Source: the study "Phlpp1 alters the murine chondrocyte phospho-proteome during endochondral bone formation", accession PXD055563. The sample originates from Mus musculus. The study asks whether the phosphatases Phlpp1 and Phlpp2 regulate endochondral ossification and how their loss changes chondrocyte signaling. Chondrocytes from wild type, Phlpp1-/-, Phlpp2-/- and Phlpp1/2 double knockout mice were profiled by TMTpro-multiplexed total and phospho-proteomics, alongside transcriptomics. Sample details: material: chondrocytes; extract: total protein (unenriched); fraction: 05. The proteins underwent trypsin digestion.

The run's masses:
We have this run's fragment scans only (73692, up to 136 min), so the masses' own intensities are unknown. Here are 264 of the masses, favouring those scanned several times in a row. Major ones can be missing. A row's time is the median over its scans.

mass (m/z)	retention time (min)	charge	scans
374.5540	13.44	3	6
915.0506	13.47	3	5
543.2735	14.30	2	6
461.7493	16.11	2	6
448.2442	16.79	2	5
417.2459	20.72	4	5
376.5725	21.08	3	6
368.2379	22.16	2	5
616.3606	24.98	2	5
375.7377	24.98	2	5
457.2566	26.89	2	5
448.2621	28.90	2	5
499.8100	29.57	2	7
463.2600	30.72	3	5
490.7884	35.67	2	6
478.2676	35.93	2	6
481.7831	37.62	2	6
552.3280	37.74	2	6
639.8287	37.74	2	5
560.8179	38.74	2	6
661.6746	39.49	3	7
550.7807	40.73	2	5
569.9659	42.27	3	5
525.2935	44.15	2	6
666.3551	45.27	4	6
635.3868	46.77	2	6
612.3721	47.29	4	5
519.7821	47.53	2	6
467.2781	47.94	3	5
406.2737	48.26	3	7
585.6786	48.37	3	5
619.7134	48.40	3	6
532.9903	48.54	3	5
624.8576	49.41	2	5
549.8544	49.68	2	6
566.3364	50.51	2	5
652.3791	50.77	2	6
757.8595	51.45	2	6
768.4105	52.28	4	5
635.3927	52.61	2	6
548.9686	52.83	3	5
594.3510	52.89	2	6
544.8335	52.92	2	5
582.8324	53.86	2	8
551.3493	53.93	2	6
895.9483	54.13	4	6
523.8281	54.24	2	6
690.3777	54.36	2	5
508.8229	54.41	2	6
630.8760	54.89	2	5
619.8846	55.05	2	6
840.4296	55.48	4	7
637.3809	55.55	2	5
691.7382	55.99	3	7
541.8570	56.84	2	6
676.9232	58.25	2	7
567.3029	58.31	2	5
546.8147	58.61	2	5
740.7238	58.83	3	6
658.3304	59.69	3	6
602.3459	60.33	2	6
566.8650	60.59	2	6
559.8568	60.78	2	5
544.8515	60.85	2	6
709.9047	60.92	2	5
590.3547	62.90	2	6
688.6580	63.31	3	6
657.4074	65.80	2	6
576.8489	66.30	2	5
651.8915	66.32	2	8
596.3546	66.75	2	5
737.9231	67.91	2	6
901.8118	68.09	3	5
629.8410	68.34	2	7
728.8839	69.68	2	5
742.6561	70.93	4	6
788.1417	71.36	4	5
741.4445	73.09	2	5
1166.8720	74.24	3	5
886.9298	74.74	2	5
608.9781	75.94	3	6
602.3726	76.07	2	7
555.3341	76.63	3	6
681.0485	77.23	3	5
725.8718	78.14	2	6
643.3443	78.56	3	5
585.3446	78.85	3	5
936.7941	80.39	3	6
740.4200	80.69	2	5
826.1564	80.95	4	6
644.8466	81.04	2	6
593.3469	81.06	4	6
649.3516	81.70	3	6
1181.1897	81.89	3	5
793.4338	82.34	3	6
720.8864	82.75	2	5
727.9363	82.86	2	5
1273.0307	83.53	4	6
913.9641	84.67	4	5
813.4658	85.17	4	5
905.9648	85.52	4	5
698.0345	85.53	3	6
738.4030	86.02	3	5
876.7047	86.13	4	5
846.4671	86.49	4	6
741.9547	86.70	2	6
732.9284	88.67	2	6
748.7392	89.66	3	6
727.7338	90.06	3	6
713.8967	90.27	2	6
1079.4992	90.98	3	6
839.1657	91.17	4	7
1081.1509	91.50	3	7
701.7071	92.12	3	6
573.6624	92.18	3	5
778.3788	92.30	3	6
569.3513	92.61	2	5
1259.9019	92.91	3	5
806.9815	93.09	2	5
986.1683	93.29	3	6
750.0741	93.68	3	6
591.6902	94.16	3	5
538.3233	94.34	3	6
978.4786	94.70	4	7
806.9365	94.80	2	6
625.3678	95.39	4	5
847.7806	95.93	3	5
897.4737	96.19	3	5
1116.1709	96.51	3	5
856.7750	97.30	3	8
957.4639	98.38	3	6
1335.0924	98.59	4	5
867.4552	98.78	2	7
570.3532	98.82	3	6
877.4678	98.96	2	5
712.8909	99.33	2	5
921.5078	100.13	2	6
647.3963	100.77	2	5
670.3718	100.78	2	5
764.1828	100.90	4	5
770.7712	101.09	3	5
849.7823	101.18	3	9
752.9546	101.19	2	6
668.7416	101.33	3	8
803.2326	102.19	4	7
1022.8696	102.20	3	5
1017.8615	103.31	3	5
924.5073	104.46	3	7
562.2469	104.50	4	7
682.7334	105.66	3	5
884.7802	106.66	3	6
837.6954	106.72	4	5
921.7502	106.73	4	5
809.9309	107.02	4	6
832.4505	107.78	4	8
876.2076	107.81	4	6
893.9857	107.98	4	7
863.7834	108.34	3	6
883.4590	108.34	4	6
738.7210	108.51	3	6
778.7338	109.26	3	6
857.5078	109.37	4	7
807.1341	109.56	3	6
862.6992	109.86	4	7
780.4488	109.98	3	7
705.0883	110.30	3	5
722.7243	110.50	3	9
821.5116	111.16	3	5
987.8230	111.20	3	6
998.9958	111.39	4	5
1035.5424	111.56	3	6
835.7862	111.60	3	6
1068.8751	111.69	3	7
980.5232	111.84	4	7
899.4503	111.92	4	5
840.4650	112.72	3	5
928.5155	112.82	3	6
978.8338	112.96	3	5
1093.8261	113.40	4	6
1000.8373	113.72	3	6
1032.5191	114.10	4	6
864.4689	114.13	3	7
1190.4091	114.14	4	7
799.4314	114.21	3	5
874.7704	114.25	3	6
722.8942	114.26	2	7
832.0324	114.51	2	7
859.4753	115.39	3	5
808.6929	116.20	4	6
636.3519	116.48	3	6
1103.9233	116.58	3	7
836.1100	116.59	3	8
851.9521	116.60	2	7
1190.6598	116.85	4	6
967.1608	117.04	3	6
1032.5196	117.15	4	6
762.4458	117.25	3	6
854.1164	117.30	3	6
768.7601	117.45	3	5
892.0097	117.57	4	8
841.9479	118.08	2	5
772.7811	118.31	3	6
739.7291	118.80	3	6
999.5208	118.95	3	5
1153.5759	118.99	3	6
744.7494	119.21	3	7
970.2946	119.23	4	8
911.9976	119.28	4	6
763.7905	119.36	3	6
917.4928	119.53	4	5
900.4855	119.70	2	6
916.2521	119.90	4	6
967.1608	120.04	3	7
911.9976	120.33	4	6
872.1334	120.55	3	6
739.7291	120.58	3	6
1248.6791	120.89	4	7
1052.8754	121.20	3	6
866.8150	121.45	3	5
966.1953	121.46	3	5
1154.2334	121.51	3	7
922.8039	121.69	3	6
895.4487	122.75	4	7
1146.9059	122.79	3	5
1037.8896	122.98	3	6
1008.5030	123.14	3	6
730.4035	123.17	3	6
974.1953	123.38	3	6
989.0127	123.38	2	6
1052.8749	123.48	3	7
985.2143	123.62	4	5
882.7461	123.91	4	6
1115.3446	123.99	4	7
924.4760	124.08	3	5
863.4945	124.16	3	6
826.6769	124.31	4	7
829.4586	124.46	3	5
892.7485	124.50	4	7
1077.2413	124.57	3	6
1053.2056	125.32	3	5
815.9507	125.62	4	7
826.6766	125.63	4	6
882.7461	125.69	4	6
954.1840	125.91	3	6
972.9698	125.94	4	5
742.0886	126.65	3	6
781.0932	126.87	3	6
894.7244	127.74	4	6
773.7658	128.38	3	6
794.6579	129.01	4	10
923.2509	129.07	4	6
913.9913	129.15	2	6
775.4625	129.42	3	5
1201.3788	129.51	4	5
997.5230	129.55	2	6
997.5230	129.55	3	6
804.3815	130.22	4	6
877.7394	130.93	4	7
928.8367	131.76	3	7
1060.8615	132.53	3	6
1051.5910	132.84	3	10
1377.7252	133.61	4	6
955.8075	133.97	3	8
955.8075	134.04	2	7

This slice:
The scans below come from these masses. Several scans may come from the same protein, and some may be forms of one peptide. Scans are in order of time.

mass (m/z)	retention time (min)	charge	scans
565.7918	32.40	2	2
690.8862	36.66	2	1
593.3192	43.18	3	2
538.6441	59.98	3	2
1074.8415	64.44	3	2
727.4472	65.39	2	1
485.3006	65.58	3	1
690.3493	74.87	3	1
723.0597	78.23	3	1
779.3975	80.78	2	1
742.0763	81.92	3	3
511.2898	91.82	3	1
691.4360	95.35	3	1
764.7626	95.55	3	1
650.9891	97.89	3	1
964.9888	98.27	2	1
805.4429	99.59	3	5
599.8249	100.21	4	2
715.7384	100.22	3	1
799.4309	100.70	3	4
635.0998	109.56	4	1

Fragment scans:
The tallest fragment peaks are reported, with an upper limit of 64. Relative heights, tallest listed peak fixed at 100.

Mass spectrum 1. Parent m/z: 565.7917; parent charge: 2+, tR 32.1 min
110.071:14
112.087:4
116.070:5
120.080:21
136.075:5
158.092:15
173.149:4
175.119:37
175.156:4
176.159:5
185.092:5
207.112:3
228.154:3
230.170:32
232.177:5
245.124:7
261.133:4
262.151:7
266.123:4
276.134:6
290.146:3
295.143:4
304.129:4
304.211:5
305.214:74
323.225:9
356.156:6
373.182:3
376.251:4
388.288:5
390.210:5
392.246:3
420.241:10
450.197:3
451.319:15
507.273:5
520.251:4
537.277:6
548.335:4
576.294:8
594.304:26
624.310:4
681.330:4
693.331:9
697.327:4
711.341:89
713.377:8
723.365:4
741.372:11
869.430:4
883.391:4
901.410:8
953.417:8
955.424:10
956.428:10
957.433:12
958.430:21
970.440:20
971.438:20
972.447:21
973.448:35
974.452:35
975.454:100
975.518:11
Sequence: (+304.21)-DSSFQSR
Chance of being right: 0.99
From: DNA polymerase delta catalytic subunit (Pold1, P52431)
Marked peaks:
112.087,Imm-R-NH3
120.080,Imm-F
158.092,y1-NH3
175.119,y1
245.124,y2-NH3
262.151,y2
305.214,cleaved tag
373.182,y3-NH3
390.210,y3
392.246,a1
420.241,b1
450.197,internal-SSFQ
507.273,b2
520.251,y4-NH3
537.277,y4
576.294,b3-H2O
594.304,b3
624.310,y5
693.331,y6-H2O
711.341,y6
713.377,a4
723.365,b4-H2O
741.372,b4
869.430,b5

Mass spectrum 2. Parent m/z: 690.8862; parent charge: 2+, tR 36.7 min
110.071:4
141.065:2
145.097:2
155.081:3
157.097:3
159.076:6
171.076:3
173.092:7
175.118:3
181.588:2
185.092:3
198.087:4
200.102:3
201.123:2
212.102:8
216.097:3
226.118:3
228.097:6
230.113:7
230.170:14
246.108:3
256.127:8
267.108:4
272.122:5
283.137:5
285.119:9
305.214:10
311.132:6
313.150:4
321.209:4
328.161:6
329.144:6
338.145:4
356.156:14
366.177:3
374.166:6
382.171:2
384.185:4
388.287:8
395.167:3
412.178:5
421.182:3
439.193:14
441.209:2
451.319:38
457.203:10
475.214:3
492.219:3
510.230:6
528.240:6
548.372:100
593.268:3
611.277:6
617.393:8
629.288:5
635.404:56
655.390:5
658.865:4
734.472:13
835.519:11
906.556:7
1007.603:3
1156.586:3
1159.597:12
Sequence: SGTGATATVSPK(+304.21)
Chance of being right: 0.99
From: Actin-histidine N-methyltransferase (Setd3, Q91WC0)
Marked peaks:
141.065,internal-GT-H2O
145.097,internal-AT-CO
155.081,internal-AT-H2O
157.097,internal-SP-CO
159.076,internal-GT
173.092,internal-AT
185.092,internal-SP
198.087,internal-GTG-H2O
201.123,internal-TV
212.102,internal-TGA-H2O
216.097,internal-GTG
228.097,b3-H2O
230.113,internal-TGA
246.108,b3
285.119,b4-H2O
305.214,cleaved tag
356.156,b5-H2O
374.166,b5
451.319,y1
457.203,b6-H2O
475.214,b6
528.240,b7-H2O
548.372,y2
617.393,y3-H2O
629.288,b8-H2O
635.404,y3
734.472,y4
835.519,y5
906.556,y6
1007.603,y7

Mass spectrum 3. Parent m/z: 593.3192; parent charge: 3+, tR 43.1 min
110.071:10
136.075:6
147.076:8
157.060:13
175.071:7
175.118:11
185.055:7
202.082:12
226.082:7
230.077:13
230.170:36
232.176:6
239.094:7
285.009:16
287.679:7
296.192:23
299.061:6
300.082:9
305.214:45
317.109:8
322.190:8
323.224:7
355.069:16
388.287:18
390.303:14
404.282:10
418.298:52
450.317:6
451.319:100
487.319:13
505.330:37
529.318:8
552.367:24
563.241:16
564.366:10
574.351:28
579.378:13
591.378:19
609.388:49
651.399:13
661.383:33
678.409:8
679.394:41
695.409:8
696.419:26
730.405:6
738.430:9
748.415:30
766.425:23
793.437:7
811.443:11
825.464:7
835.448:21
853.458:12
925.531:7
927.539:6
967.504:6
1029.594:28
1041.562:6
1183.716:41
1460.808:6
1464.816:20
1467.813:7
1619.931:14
Sequence: (+304.21)-LSSSSSNDSGTK(+304.21)
Chance of being right: 0.99
From: AHNAK nucleoprotein (Ahnak, E9Q616)
Marked peaks:
147.076,internal-SS-CO
157.060,internal-SS-H2O
175.071,internal-SS
202.082,internal-SN
230.077,internal-ND
296.192,y3-H2O++
305.214,cleaved tag
317.109,internal-SND
390.303,a1
418.298,b1
451.319,y1
487.319,b2-H2O
505.330,b2
552.367,y2
564.366,a3
574.351,b3-H2O
591.378,y3-H2O
609.388,y3
651.399,a4
661.383,b4-H2O
678.409,y4-H2O
679.394,b4
696.419,y4
738.430,a5
748.415,b5-H2O
766.425,b5
793.437,y5-H2O
811.443,y5
825.464,a6
835.448,b6-H2O
853.458,b6
967.504,b7

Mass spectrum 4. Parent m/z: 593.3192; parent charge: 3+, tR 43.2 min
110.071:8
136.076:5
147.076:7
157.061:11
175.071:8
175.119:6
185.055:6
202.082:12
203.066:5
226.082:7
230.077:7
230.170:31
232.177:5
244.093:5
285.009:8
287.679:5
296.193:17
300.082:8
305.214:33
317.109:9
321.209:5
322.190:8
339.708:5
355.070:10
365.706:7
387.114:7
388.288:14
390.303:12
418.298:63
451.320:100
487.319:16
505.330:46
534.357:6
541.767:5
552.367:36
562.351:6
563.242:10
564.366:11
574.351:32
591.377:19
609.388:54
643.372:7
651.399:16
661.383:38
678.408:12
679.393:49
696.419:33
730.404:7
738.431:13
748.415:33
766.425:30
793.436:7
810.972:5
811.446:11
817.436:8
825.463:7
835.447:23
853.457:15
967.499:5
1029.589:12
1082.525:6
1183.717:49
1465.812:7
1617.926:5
The same precursor as scan 3 and at about the same time. Shared peaks include scan 3's b5, b6, b7, y1, y2, y3, y4 and y5.
Sequence: (+304.21)-LSSSSSNDSGTK(+304.21)
Chance of being right: 0.99
From: AHNAK nucleoprotein (Ahnak, E9Q616)
Marked peaks:
147.076,internal-SS-CO
157.061,internal-SS-H2O
175.071,internal-SS
185.055,internal-DS-H2O
202.082,internal-SN
203.066,internal-DS
230.077,internal-ND
296.193,y3-H2O++
305.214,cleaved tag
317.109,internal-SND
339.708,y4-H2O++
390.303,a1
418.298,b1
451.320,y1
487.319,b2-H2O
505.330,b2
534.357,y2-H2O
541.767,y8-NH3++
552.367,y2
564.366,a3
574.351,b3-H2O
591.377,y3-H2O
609.388,y3
651.399,a4
661.383,b4-H2O
678.408,y4-H2O
679.393,b4
696.419,y4
738.431,a5
748.415,b5-H2O
766.425,b5
793.436,y5-H2O
811.446,y5
825.463,a6
835.447,b6-H2O
853.457,b6
967.499,b7
1082.525,b8

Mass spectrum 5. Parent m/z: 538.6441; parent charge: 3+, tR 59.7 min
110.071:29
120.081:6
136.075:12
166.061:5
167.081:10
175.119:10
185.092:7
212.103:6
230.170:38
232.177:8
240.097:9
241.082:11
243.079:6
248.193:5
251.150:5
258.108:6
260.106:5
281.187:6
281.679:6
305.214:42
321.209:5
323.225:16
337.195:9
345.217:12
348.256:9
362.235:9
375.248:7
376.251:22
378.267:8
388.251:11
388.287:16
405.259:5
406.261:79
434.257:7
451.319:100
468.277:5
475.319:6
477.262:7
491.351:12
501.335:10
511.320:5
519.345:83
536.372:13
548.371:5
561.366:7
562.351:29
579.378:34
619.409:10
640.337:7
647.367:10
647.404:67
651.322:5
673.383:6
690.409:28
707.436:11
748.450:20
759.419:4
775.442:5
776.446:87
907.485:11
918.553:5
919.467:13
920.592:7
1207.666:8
Sequence: (+304.21)-TIQEMQQK(+304.21)
Chance of being right: 0.99
From: Alpha-actinin-4 (Actn4, P57780)
Marked peaks:
240.097,internal-QE-H2O
258.108,internal-QE
260.106,internal-MQ
281.679,y2-NH3++
305.214,cleaved tag
378.267,a1
406.261,b1
451.319,y1
491.351,a2
501.335,b2-H2O
519.345,b2
561.366,y2-H2O
562.351,y2-NH3
579.378,y2
619.409,a3
647.404,b3
690.409,y3-NH3
707.436,y3
748.450,a4
759.419,b4-NH3
776.446,b4
907.485,b5

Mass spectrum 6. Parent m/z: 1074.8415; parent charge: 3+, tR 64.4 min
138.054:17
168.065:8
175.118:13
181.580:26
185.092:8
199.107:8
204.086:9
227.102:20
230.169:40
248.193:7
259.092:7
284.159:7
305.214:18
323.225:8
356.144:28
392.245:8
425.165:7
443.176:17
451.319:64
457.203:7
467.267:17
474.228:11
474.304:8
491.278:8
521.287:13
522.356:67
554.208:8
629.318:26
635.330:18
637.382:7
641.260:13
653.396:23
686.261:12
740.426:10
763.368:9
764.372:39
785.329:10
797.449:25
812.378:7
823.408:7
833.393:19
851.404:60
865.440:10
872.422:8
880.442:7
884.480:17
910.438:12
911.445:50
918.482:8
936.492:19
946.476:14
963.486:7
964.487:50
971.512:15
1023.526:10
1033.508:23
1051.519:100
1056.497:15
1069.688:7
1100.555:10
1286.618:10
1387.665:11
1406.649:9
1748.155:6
Sequence: (+304.21)-SENESLSPEESENVTGEESSGSMAK(+304.21)
Chance of being right: 0.99
From: Actin-histidine N-methyltransferase (Setd3, Q91WC0)
Marked peaks:
185.092,internal-SP
199.107,internal-PE-CO
227.102,internal-PE
259.092,internal-EE
305.214,cleaved tag
356.144,internal-PEE
392.245,b1
443.176,internal-SPEE
451.319,y1
521.287,b2
522.356,y2
635.330,b3
653.396,y3
686.261,internal-PEESEN
740.426,y4
764.372,b4
797.449,y5
823.408,a5
833.393,b5-H2O
851.404,b5
884.480,y6
936.492,a6
946.476,b6-H2O
964.487,b6
971.512,y7
1023.526,a7
1033.508,b7-H2O
1051.519,b7
1100.555,y8
1286.618,y10
1387.665,y11
1406.649,b10

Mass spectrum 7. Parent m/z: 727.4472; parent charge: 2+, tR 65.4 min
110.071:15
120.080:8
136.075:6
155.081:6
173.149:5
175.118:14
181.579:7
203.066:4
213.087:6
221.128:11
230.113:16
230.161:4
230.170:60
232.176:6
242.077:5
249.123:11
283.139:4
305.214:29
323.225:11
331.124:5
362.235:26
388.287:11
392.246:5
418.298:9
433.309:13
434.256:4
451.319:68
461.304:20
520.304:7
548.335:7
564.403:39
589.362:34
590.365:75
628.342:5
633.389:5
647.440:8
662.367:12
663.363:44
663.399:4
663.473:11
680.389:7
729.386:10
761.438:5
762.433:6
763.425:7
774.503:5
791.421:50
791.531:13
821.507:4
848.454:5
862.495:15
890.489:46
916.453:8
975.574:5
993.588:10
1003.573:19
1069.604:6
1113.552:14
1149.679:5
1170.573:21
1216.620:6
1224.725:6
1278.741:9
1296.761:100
Sequence: (+304.21)-GVSDQVLK(+304.21)
Chance of being right: 0.99
From: a variant or close relative of ATP-binding cassette sub-family D member 3 (Abcd3, P55096)
Marked peaks:
305.214,cleaved tag
331.124,internal-SDQ
362.235,b1
433.309,a2
451.319,y1
461.304,b2
548.335,b3
564.403,y2
663.363,b4
663.473,y3
763.425,a5
774.503,y4-NH3
791.421,b5
791.531,y4
862.495,a6
890.489,b6
975.574,y6-H2O
993.588,y6
1003.573,b7

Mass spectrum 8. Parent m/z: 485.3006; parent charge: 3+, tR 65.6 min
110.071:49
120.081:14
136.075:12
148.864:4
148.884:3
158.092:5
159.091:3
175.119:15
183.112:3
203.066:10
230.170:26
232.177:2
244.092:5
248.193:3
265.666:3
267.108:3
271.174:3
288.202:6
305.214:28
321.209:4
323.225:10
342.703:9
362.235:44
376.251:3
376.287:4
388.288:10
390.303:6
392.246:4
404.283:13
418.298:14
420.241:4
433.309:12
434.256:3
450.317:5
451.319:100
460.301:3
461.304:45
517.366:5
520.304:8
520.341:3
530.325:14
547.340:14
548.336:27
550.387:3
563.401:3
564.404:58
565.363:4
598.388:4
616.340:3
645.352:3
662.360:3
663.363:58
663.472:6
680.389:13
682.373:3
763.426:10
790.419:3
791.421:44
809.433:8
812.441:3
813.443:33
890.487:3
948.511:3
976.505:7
The same neutral mass as scan 7, in a different charge state and at about the same time. The peaks in common include that scan's b2, b3, b4, b5, b6, y1, y2 and y3.
Sequence: (+304.21)-GVSDQVLK(+304.21)
Chance of being right: 0.99
From: a variant or close relative of ATP-binding cassette sub-family D member 3 (Abcd3, P55096)
Marked peaks:
203.066,internal-SD
244.092,internal-DQ
305.214,cleaved tag
362.235,b1
433.309,a2
451.319,y1
461.304,b2
520.341,a3
530.325,b3-H2O
548.336,b3
564.404,y2
645.352,b4-H2O
663.363,b4
663.472,y3
763.426,a5
791.421,b5
890.487,b6

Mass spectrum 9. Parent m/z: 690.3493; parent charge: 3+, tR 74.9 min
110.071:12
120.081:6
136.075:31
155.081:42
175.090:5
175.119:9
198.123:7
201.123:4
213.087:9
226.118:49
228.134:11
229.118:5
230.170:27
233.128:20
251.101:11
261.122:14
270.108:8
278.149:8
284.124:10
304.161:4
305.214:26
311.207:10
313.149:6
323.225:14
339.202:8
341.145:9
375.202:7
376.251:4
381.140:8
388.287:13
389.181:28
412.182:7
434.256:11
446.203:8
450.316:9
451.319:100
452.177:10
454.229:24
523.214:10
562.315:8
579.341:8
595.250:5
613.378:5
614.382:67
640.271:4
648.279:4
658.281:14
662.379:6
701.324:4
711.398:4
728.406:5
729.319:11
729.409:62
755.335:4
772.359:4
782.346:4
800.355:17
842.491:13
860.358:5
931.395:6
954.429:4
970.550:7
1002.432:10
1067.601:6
Sequence: MAPYQGPDAAPGALDYK(+304.21)
Chance of being right: 0.99
From: Alpha-actinin-4 (Actn4, P57780)
Marked peaks:
136.075,Imm-Y
175.090,a2
226.118,internal-APG
270.108,internal-GPD
284.124,internal-PDA
305.214,cleaved tag
339.202,internal-PGAL
341.145,internal-GPDA
389.181,internal-PYQ
446.203,internal-PYQG
451.319,y1
454.229,internal-PGALD
614.382,y2
648.279,b6
658.281,internal-PYQGPD
711.398,y3-H2O
729.409,y3
842.491,y4
860.358,b8
931.395,b9
970.550,y6
1002.432,b10
1067.601,y7

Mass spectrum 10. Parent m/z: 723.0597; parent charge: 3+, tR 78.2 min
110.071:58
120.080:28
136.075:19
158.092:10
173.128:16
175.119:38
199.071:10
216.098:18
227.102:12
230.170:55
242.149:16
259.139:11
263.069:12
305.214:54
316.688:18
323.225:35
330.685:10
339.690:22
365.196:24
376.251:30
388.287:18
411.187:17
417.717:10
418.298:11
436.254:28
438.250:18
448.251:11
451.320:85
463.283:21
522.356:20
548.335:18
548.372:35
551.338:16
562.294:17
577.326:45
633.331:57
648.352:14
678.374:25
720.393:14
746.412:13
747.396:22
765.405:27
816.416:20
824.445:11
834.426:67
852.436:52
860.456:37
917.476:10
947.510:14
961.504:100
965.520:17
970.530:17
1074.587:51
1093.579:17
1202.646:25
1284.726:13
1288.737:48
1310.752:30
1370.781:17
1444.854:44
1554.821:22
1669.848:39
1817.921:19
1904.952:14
Sequence: (+304.21)-ASNTSSLQITNIANATTR
Chance of being right: 0.99
From: Hydroxyacyl-coenzyme A dehydrogenase, mitochondrial (Hadh, Q61425)
Marked peaks:
158.092,y1-NH3
175.119,y1
216.098,internal-NT
242.149,internal-LQ
259.139,y2-NH3
305.214,cleaved tag
365.196,y7-NH3++
376.251,b1
448.251,y4
463.283,b2
562.294,y5
577.326,b3
633.331,y6
678.374,b4
746.412,y7
747.396,b5-H2O
765.405,b5
824.445,a6
834.426,b6-H2O
852.436,b6
860.456,y8
947.510,b7-H2O
961.504,y9
965.520,b7
1074.587,y10
1093.579,b8
1202.646,y11

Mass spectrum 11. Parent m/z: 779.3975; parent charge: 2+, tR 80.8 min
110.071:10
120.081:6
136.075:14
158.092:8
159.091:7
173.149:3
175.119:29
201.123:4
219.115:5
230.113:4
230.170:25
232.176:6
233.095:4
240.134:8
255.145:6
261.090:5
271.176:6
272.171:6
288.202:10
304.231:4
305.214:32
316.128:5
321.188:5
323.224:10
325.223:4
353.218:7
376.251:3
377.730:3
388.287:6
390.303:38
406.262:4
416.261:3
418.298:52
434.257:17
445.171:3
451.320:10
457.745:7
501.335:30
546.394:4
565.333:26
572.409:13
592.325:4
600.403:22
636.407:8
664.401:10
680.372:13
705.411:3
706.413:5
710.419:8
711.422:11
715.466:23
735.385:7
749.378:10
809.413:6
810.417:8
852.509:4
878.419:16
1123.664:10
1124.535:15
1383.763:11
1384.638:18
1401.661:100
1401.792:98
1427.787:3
Sequence: (+304.21)-EWEEYTQIR
Chance of being right: 0.99
From: Actin-histidine N-methyltransferase (Setd3, Q91WC0)
Marked peaks:
136.075,Imm-Y
158.092,y1-NH3
159.091,Imm-W
175.119,y1
271.176,y2-NH3
288.202,y2
305.214,cleaved tag
406.262,a1
416.261,y3
434.257,b1
680.372,y5
749.378,b3
809.413,y6
878.419,b4
1124.535,y8

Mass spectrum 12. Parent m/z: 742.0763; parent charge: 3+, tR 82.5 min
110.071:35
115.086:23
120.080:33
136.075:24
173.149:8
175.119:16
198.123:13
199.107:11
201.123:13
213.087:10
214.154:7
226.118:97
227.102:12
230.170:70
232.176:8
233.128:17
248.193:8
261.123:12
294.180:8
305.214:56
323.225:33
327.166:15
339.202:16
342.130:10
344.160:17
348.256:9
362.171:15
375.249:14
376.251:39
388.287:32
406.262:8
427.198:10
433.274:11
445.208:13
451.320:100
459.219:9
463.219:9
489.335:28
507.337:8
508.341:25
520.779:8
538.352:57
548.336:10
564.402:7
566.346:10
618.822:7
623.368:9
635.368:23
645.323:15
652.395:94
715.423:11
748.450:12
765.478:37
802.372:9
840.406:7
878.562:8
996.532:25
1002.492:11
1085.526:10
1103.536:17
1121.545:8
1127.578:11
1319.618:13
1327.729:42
Sequence: LSGSNPYTTVTPQIINSK(+304.21)
Chance of being right: 0.90
From: Alpha-actinin-4 (Actn4, P57780)
Marked peaks:
136.075,Imm-Y
201.123,b2
305.214,cleaved tag
327.166,b4-H2O
339.202,internal-PQI
344.160,internal-PYT-H2O
362.171,internal-PYT
451.320,y1
459.219,b5
463.219,internal-PYTT
538.352,y2
635.368,y3-NH3
652.395,y3
748.450,y4-NH3
765.478,y4
802.372,b8-H2O
878.562,y5
1002.492,b10-H2O
1103.536,b11-H2O
1121.545,b11

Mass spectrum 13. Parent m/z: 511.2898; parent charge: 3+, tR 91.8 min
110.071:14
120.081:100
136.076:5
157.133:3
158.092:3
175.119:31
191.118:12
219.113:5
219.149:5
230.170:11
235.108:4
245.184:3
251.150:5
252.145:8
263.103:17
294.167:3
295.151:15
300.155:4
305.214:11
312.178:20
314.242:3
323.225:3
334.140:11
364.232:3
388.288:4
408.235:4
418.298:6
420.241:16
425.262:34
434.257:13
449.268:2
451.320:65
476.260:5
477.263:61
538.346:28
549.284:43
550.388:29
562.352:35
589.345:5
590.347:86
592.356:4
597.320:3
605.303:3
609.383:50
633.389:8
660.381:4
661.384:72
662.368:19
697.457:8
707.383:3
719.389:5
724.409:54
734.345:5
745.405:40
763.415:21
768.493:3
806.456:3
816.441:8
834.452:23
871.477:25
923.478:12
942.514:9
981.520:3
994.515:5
Sequence: (+304.21)-DGLAFN(+0.98)ALIHR
Chance of being right: 0.99
From: Alpha-actinin-4 (Actn4, P57780)
Marked peaks:
110.071,Imm-H
120.081,Imm-F
158.092,y1-NH3
175.119,y1
191.118,internal-AF-CO
219.113,internal-AF
235.108,internal-FN(+0.98)-CO
251.150,internal-IH
263.103,internal-FN(+0.98)
294.167,y2-H2O
295.151,y2-NH3
300.155,internal-N(+0.98)AL
305.214,cleaved tag
312.178,y2
334.140,internal-AFN(+0.98)
364.232,internal-LIH
408.235,y3-NH3
420.241,b1
425.262,y3
449.268,a2
477.263,b2
538.346,y4
562.352,a3
590.347,b3
592.356,y5-NH3
609.383,y5
633.389,a4
661.384,b4
707.383,y6-NH3
724.409,y6
871.477,y7
923.478,b6
942.514,y8
994.515,b7

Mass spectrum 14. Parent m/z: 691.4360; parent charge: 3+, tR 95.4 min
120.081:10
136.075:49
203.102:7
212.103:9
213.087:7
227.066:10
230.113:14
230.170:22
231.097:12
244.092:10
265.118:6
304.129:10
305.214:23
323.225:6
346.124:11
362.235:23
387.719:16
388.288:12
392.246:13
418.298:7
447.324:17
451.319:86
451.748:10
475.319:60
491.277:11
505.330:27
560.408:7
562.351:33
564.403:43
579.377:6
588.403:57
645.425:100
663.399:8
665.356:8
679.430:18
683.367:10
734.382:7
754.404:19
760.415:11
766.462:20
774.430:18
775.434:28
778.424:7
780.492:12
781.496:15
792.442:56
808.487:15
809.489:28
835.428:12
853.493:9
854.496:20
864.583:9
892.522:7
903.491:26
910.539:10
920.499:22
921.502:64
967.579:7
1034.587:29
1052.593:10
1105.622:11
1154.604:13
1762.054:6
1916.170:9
Sequence: (+304.21)-LGLK(+304.21)PDEFIK(+304.21)
Chance of being right: 0.99
From: DNA polymerase delta catalytic subunit (Pold1, P52431)
Marked peaks:
120.081,Imm-F
305.214,cleaved tag
418.298,b1
447.324,a2
451.319,y1
475.319,b2
560.408,a3
564.403,y2
588.403,b3
774.430,internal-K(+304.21)PDE
1034.587,y6-H2O
1052.593,y6
Probably co-isolated: (+304.21)-SLGETQLALSSDLK(+304.21) [z=3] - b2 505.330, b3 562.351, y3 679.430, y4 766.462, b5 792.442, y5 853.493, b6 920.499

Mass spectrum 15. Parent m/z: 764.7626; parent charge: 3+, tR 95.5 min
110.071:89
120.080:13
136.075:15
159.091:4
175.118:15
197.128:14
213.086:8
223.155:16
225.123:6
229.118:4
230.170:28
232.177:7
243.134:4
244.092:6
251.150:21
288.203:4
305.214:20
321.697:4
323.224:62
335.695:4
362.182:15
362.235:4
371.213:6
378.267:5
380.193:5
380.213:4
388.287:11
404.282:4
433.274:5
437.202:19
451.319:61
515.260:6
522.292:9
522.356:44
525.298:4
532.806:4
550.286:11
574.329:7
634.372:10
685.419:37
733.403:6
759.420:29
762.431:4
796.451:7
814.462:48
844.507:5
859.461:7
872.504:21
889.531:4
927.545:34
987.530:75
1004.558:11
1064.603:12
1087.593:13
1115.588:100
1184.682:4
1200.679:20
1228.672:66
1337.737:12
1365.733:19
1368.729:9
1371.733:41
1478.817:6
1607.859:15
Sequence: no confident match

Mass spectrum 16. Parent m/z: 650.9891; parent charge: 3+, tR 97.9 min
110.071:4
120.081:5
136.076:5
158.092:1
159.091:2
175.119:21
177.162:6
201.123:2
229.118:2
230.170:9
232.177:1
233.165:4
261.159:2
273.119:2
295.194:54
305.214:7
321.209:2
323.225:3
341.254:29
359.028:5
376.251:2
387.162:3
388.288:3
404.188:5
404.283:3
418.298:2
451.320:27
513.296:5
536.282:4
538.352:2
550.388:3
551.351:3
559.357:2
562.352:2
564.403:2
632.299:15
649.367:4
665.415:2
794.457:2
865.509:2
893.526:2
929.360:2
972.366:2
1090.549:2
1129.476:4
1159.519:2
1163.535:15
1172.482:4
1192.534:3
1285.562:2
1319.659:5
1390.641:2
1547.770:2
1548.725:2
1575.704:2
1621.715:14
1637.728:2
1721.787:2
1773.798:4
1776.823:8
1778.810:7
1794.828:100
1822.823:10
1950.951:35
Sequence: (+304.21)-AC(+57.02)LISLGYDVENDR, carrying a sodium ion in place of a proton (+21.982 Da) at an undetermined site
Chance of being right: 0.40
Could also be: other [0.60]
From: Alpha-actinin-4 (Actn4, P57780), if the peptide is right
Marked peaks:
136.076,Imm-Y
158.092,y1-NH3
175.119,y1
273.119,y2-NH3
305.214,cleaved tag
376.251,b1
387.162,y3-NH3
404.188,y3
536.282,b2
632.299,y5
649.367,b3
972.366,y8-NH3
1172.482,y10-NH3
1285.562,y11-NH3
1319.659,b9
1547.770,b11
1575.704,y13
1950.951,p

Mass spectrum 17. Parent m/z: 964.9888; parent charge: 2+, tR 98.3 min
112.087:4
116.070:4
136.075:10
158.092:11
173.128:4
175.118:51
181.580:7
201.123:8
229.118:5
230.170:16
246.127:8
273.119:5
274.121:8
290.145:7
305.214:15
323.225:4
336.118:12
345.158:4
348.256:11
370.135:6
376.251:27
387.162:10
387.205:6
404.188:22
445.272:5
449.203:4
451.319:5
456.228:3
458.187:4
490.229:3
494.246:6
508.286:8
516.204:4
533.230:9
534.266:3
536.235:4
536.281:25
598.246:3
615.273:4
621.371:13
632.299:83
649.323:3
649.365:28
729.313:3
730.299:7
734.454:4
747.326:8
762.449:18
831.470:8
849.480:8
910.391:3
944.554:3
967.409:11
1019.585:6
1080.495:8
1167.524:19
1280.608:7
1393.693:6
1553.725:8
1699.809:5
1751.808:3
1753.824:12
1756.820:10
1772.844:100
Sequence: (+304.21)-AC(+57.02)LISLGYDVENDR
Chance of being right: 0.99
From: Alpha-actinin-4 (Actn4, P57780)
Marked peaks:
112.087,Imm-R-NH3
136.075,Imm-Y
158.092,y1-NH3
173.128,internal-IS-CO
175.118,y1
201.123,internal-IS
229.118,internal-VE
246.127,internal-C(+57.02)L-CO
273.119,y2-NH3
274.121,internal-C(+57.02)L
290.145,y2
305.214,cleaved tag
336.118,internal-GYD
348.256,a1
376.251,b1
387.162,y3-NH3
387.205,internal-C(+57.02)LI
404.188,y3
449.203,internal-LGYD
458.187,internal-DVEN
508.286,a2
516.204,y4-NH3
533.230,y4
536.281,b2
615.273,y5-NH3
621.371,a3
632.299,y5
649.365,b3
729.313,y6-H2O
730.299,y6-NH3
734.454,a4
747.326,y6
762.449,b4
831.470,b5-H2O
849.480,b5
910.391,y7
944.554,b6-H2O
967.409,y8
1019.585,b7
1080.495,y9
1167.524,y10
1280.608,y11
1393.693,y12
1553.725,y13

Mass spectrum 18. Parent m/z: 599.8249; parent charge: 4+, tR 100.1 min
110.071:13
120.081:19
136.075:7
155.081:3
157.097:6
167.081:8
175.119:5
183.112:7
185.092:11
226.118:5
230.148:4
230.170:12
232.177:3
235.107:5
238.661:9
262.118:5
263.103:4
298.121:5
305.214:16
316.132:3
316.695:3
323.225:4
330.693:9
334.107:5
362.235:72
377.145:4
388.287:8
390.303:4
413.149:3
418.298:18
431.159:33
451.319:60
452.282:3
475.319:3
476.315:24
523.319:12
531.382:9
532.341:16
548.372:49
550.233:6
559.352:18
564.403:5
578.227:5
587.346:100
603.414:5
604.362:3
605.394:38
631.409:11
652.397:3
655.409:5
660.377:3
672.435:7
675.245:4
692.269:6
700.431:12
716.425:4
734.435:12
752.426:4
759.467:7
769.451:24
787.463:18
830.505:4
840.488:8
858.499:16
Sequence: (+304.21)-GPQISAPSMDFNLEGPK(+304.21)
Chance of being right: 0.99
From: AHNAK nucleoprotein (Ahnak, E9Q616)
Marked peaks:
120.081,Imm-F
155.081,internal-GP
157.097,internal-PS-CO
167.081,internal-PS-H2O
185.092,internal-PS
226.118,internal-PQ
235.107,internal-DF-CO
262.118,internal-FN
263.103,internal-DF
298.121,internal-PSM-H2O
305.214,cleaved tag
316.132,internal-PSM
334.107,internal-SMD
362.235,b1
377.145,internal-DFN
431.159,internal-PSMD
451.319,y1
548.372,y2
559.352,a3
578.227,internal-PSMDF
587.346,b3
605.394,y3
672.435,a4
692.269,internal-PSMDFN
700.431,b4
716.425,y4-H2O
734.435,y4
759.467,a5
769.451,b5-H2O
787.463,b5
830.505,a6
840.488,b6-H2O
858.499,b6

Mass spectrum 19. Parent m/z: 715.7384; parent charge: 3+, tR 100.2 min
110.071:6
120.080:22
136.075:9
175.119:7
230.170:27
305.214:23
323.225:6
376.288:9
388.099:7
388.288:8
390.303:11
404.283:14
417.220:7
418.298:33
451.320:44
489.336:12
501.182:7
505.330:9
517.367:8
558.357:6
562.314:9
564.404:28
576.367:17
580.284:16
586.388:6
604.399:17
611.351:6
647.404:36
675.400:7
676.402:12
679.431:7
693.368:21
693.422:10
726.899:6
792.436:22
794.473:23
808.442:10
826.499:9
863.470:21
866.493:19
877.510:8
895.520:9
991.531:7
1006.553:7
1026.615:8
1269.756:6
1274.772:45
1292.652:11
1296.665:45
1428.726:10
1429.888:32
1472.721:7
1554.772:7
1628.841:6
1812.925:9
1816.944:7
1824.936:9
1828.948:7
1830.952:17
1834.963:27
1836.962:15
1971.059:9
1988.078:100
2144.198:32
Sequence: (+304.21)-LVSIGAEEIVDGNAK(+304.21), carrying a sodium ion in place of a proton (+21.982 Da) at an undetermined site
Chance of being right: 0.40
Could also be: other [0.60]
From: Alpha-actinin-4 (Actn4, P57780), if the peptide is right
Marked peaks:
305.214,cleaved tag
390.303,a1
418.298,b1
451.320,y1
505.330,y2-NH3
517.367,b2
586.388,b3-H2O
604.399,b3
693.422,y4
1428.726,y11
1628.841,y13

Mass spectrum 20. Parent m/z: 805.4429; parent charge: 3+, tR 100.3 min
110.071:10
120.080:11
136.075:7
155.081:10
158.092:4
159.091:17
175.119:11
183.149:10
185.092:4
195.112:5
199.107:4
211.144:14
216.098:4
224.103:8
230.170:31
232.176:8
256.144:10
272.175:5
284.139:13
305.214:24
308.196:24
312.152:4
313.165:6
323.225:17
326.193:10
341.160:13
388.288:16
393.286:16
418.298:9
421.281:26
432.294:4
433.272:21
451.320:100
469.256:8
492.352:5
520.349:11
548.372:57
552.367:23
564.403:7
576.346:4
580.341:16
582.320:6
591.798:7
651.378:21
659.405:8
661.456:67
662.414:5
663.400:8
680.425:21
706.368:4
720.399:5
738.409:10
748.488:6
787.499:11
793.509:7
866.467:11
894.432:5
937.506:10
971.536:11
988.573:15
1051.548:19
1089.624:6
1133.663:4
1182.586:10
Sequence: (+304.21)-QFASQANMVGPWIQTK(+304.21)
Chance of being right: 0.99
From: Alpha-actinin-4 (Actn4, P57780)
Marked peaks:
120.080,Imm-F
159.091,Imm-W
305.214,cleaved tag
341.160,internal-GPW
433.272,b1
451.320,y1
552.367,y2
580.341,b2
651.378,b3
662.414,y3-H2O
663.400,y3-NH3
680.425,y3
720.399,b4-H2O
738.409,b4
793.509,y4
866.467,b5
937.506,b6
1051.548,b7
1133.663,y7
1182.586,b8

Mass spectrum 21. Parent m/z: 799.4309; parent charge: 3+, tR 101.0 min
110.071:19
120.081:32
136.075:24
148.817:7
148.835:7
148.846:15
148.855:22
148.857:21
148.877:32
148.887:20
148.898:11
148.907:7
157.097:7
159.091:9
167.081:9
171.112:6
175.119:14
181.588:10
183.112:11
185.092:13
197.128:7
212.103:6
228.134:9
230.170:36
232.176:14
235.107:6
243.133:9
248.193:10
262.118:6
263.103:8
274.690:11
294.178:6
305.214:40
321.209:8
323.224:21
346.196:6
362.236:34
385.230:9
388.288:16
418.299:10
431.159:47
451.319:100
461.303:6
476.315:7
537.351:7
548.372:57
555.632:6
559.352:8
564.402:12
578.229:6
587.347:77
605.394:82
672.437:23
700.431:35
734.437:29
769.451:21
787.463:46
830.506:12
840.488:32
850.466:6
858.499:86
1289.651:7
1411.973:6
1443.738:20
Same neutral mass as scan 18, in a different charge state. Shared peaks include scan 18's b3, b4, b5, b6, y1, y2, y3 and y4.
Sequence: (+304.21)-GPQISAPSMDFNLEGPK(+304.21)
Chance of being right: 0.99
From: AHNAK nucleoprotein (Ahnak, E9Q616)
Marked peaks:
120.081,Imm-F
157.097,internal-PS-CO
167.081,internal-PS-H2O
185.092,internal-PS
228.134,internal-NL
235.107,internal-DF-CO
243.133,internal-LE
262.118,internal-FN
263.103,internal-DF
274.690,y2++
305.214,cleaved tag
362.236,b1
431.159,internal-PSMD
451.319,y1
548.372,y2
559.352,a3
578.229,internal-PSMDF
587.347,b3
605.394,y3
672.437,a4
700.431,b4
734.437,y4
769.451,b5-H2O
787.463,b5
830.506,a6
840.488,b6-H2O
858.499,b6

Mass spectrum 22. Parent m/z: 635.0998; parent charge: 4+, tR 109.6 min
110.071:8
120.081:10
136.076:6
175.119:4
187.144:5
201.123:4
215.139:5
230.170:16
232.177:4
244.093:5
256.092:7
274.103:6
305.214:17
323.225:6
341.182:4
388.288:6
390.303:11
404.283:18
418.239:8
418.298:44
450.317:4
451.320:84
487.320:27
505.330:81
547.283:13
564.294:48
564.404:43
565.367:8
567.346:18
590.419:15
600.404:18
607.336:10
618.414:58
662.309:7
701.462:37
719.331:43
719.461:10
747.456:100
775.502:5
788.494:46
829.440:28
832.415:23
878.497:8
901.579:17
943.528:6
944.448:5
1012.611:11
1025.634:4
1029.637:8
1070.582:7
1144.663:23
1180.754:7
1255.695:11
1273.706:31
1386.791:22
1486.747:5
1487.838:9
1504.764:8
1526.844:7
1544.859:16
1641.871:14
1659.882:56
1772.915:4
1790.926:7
Sequence: (+304.21)-ISIEMN(+0.98)GTLEDQLSHLK(+304.21)
Chance of being right: 0.98
From: Alpha-actinin-4 (Actn4, P57780)
Marked peaks:
110.071,Imm-H
187.144,internal-TL-CO
201.123,internal-SI
215.139,internal-TL
244.093,internal-DQ
256.092,internal-N(+0.98)GT-H2O
274.103,internal-N(+0.98)GT
305.214,cleaved tag
390.303,a1
418.298,b1
451.320,y1
487.320,b2-H2O
505.330,b2
564.404,y2
590.419,a3
600.404,b3-H2O
618.414,b3
701.462,y3
719.461,a4
747.456,b4
788.494,y4
878.497,b5
901.579,y5
1012.611,y6-NH3
1029.637,y6
1144.663,y7
1255.695,y8-H2O
1273.706,y8
1386.791,y9
1487.838,y10
1526.844,y11-H2O
1544.859,y11
1641.871,y12-H2O
1659.882,y12
1772.915,y13-H2O
1790.926,y13

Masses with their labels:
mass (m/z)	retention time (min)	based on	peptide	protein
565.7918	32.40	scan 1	(+304.21)-DSSFQSR	Pold1
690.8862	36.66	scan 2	SGTGATATVSPK(+304.21)	Setd3
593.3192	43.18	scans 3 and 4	(+304.21)-LSSSSSNDSGTK(+304.21)	Ahnak
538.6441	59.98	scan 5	(+304.21)-TIQEMQQK(+304.21)	Actn4
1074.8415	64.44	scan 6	(+304.21)-SENESLSPEESENVTGEESSGSMAK(+304.21)	Setd3
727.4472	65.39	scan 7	(+304.21)-GVSDQVLK(+304.21)	a variant or close relative of Abcd3
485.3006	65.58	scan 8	(+304.21)-GVSDQVLK(+304.21)	a variant or close relative of Abcd3
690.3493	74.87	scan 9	MAPYQGPDAAPGALDYK(+304.21)	Actn4
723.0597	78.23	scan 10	(+304.21)-ASNTSSLQITNIANATTR	Hadh
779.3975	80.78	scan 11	(+304.21)-EWEEYTQIR	Setd3
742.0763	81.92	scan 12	LSGSNPYTTVTPQIINSK(+304.21)	Actn4
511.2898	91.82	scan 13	(+304.21)-DGLAFN(+0.98)ALIHR	Actn4
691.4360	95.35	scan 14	(+304.21)-LGLK(+304.21)PDEFIK(+304.21)	Pold1
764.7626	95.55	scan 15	not assigned	-
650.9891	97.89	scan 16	(+304.21)-AC(+57.02)LISLGYDVENDR and a sodium ion in place of a proton (+21.982 Da), position not fixed by the fragments (only a guess)	Actn4, if the peptide is right
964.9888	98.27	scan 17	(+304.21)-AC(+57.02)LISLGYDVENDR	Actn4
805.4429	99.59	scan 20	(+304.21)-QFASQANMVGPWIQTK(+304.21)	Actn4
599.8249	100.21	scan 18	(+304.21)-GPQISAPSMDFNLEGPK(+304.21)	Ahnak
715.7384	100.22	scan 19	(+304.21)-LVSIGAEEIVDGNAK(+304.21) and a sodium ion in place of a proton (+21.982 Da), position not fixed by the fragments (only a guess)	Actn4, if the peptide is right
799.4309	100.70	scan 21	(+304.21)-GPQISAPSMDFNLEGPK(+304.21)	Ahnak
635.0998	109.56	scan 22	(+304.21)-ISIEMN(+0.98)GTLEDQLSHLK(+304.21)	Actn4

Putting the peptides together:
- Scans 1 and 14: 2 peptides of DNA polymerase delta catalytic subunit (Pold1, P52431). These scans cover residues 431-437 and 628-637 of its 1105 residues.
- Scans 2, 6 and 11: 3 peptides of Actin-histidine N-methyltransferase (Setd3, Q91WC0). These scans cover residues 12-23, 46-54 and 565-589 of its 594 residues.
- Scans 3, 4, 18 and 21: 2 peptides of AHNAK nucleoprotein (Ahnak, E9Q616). These scans cover residues 5224-5240 and 5628-5639 of its 5656 residues.
- Scans 5, 9, 12, 13, 17, 20 and 22: 7 peptides of Alpha-actinin-4 (Actn4, P57780). These scans cover residues 195-205, 325-332, 606-623, 654-669, 676-692, 793-806 and 884-900 of its 912 residues. Scans 16 and 19 may belong here too.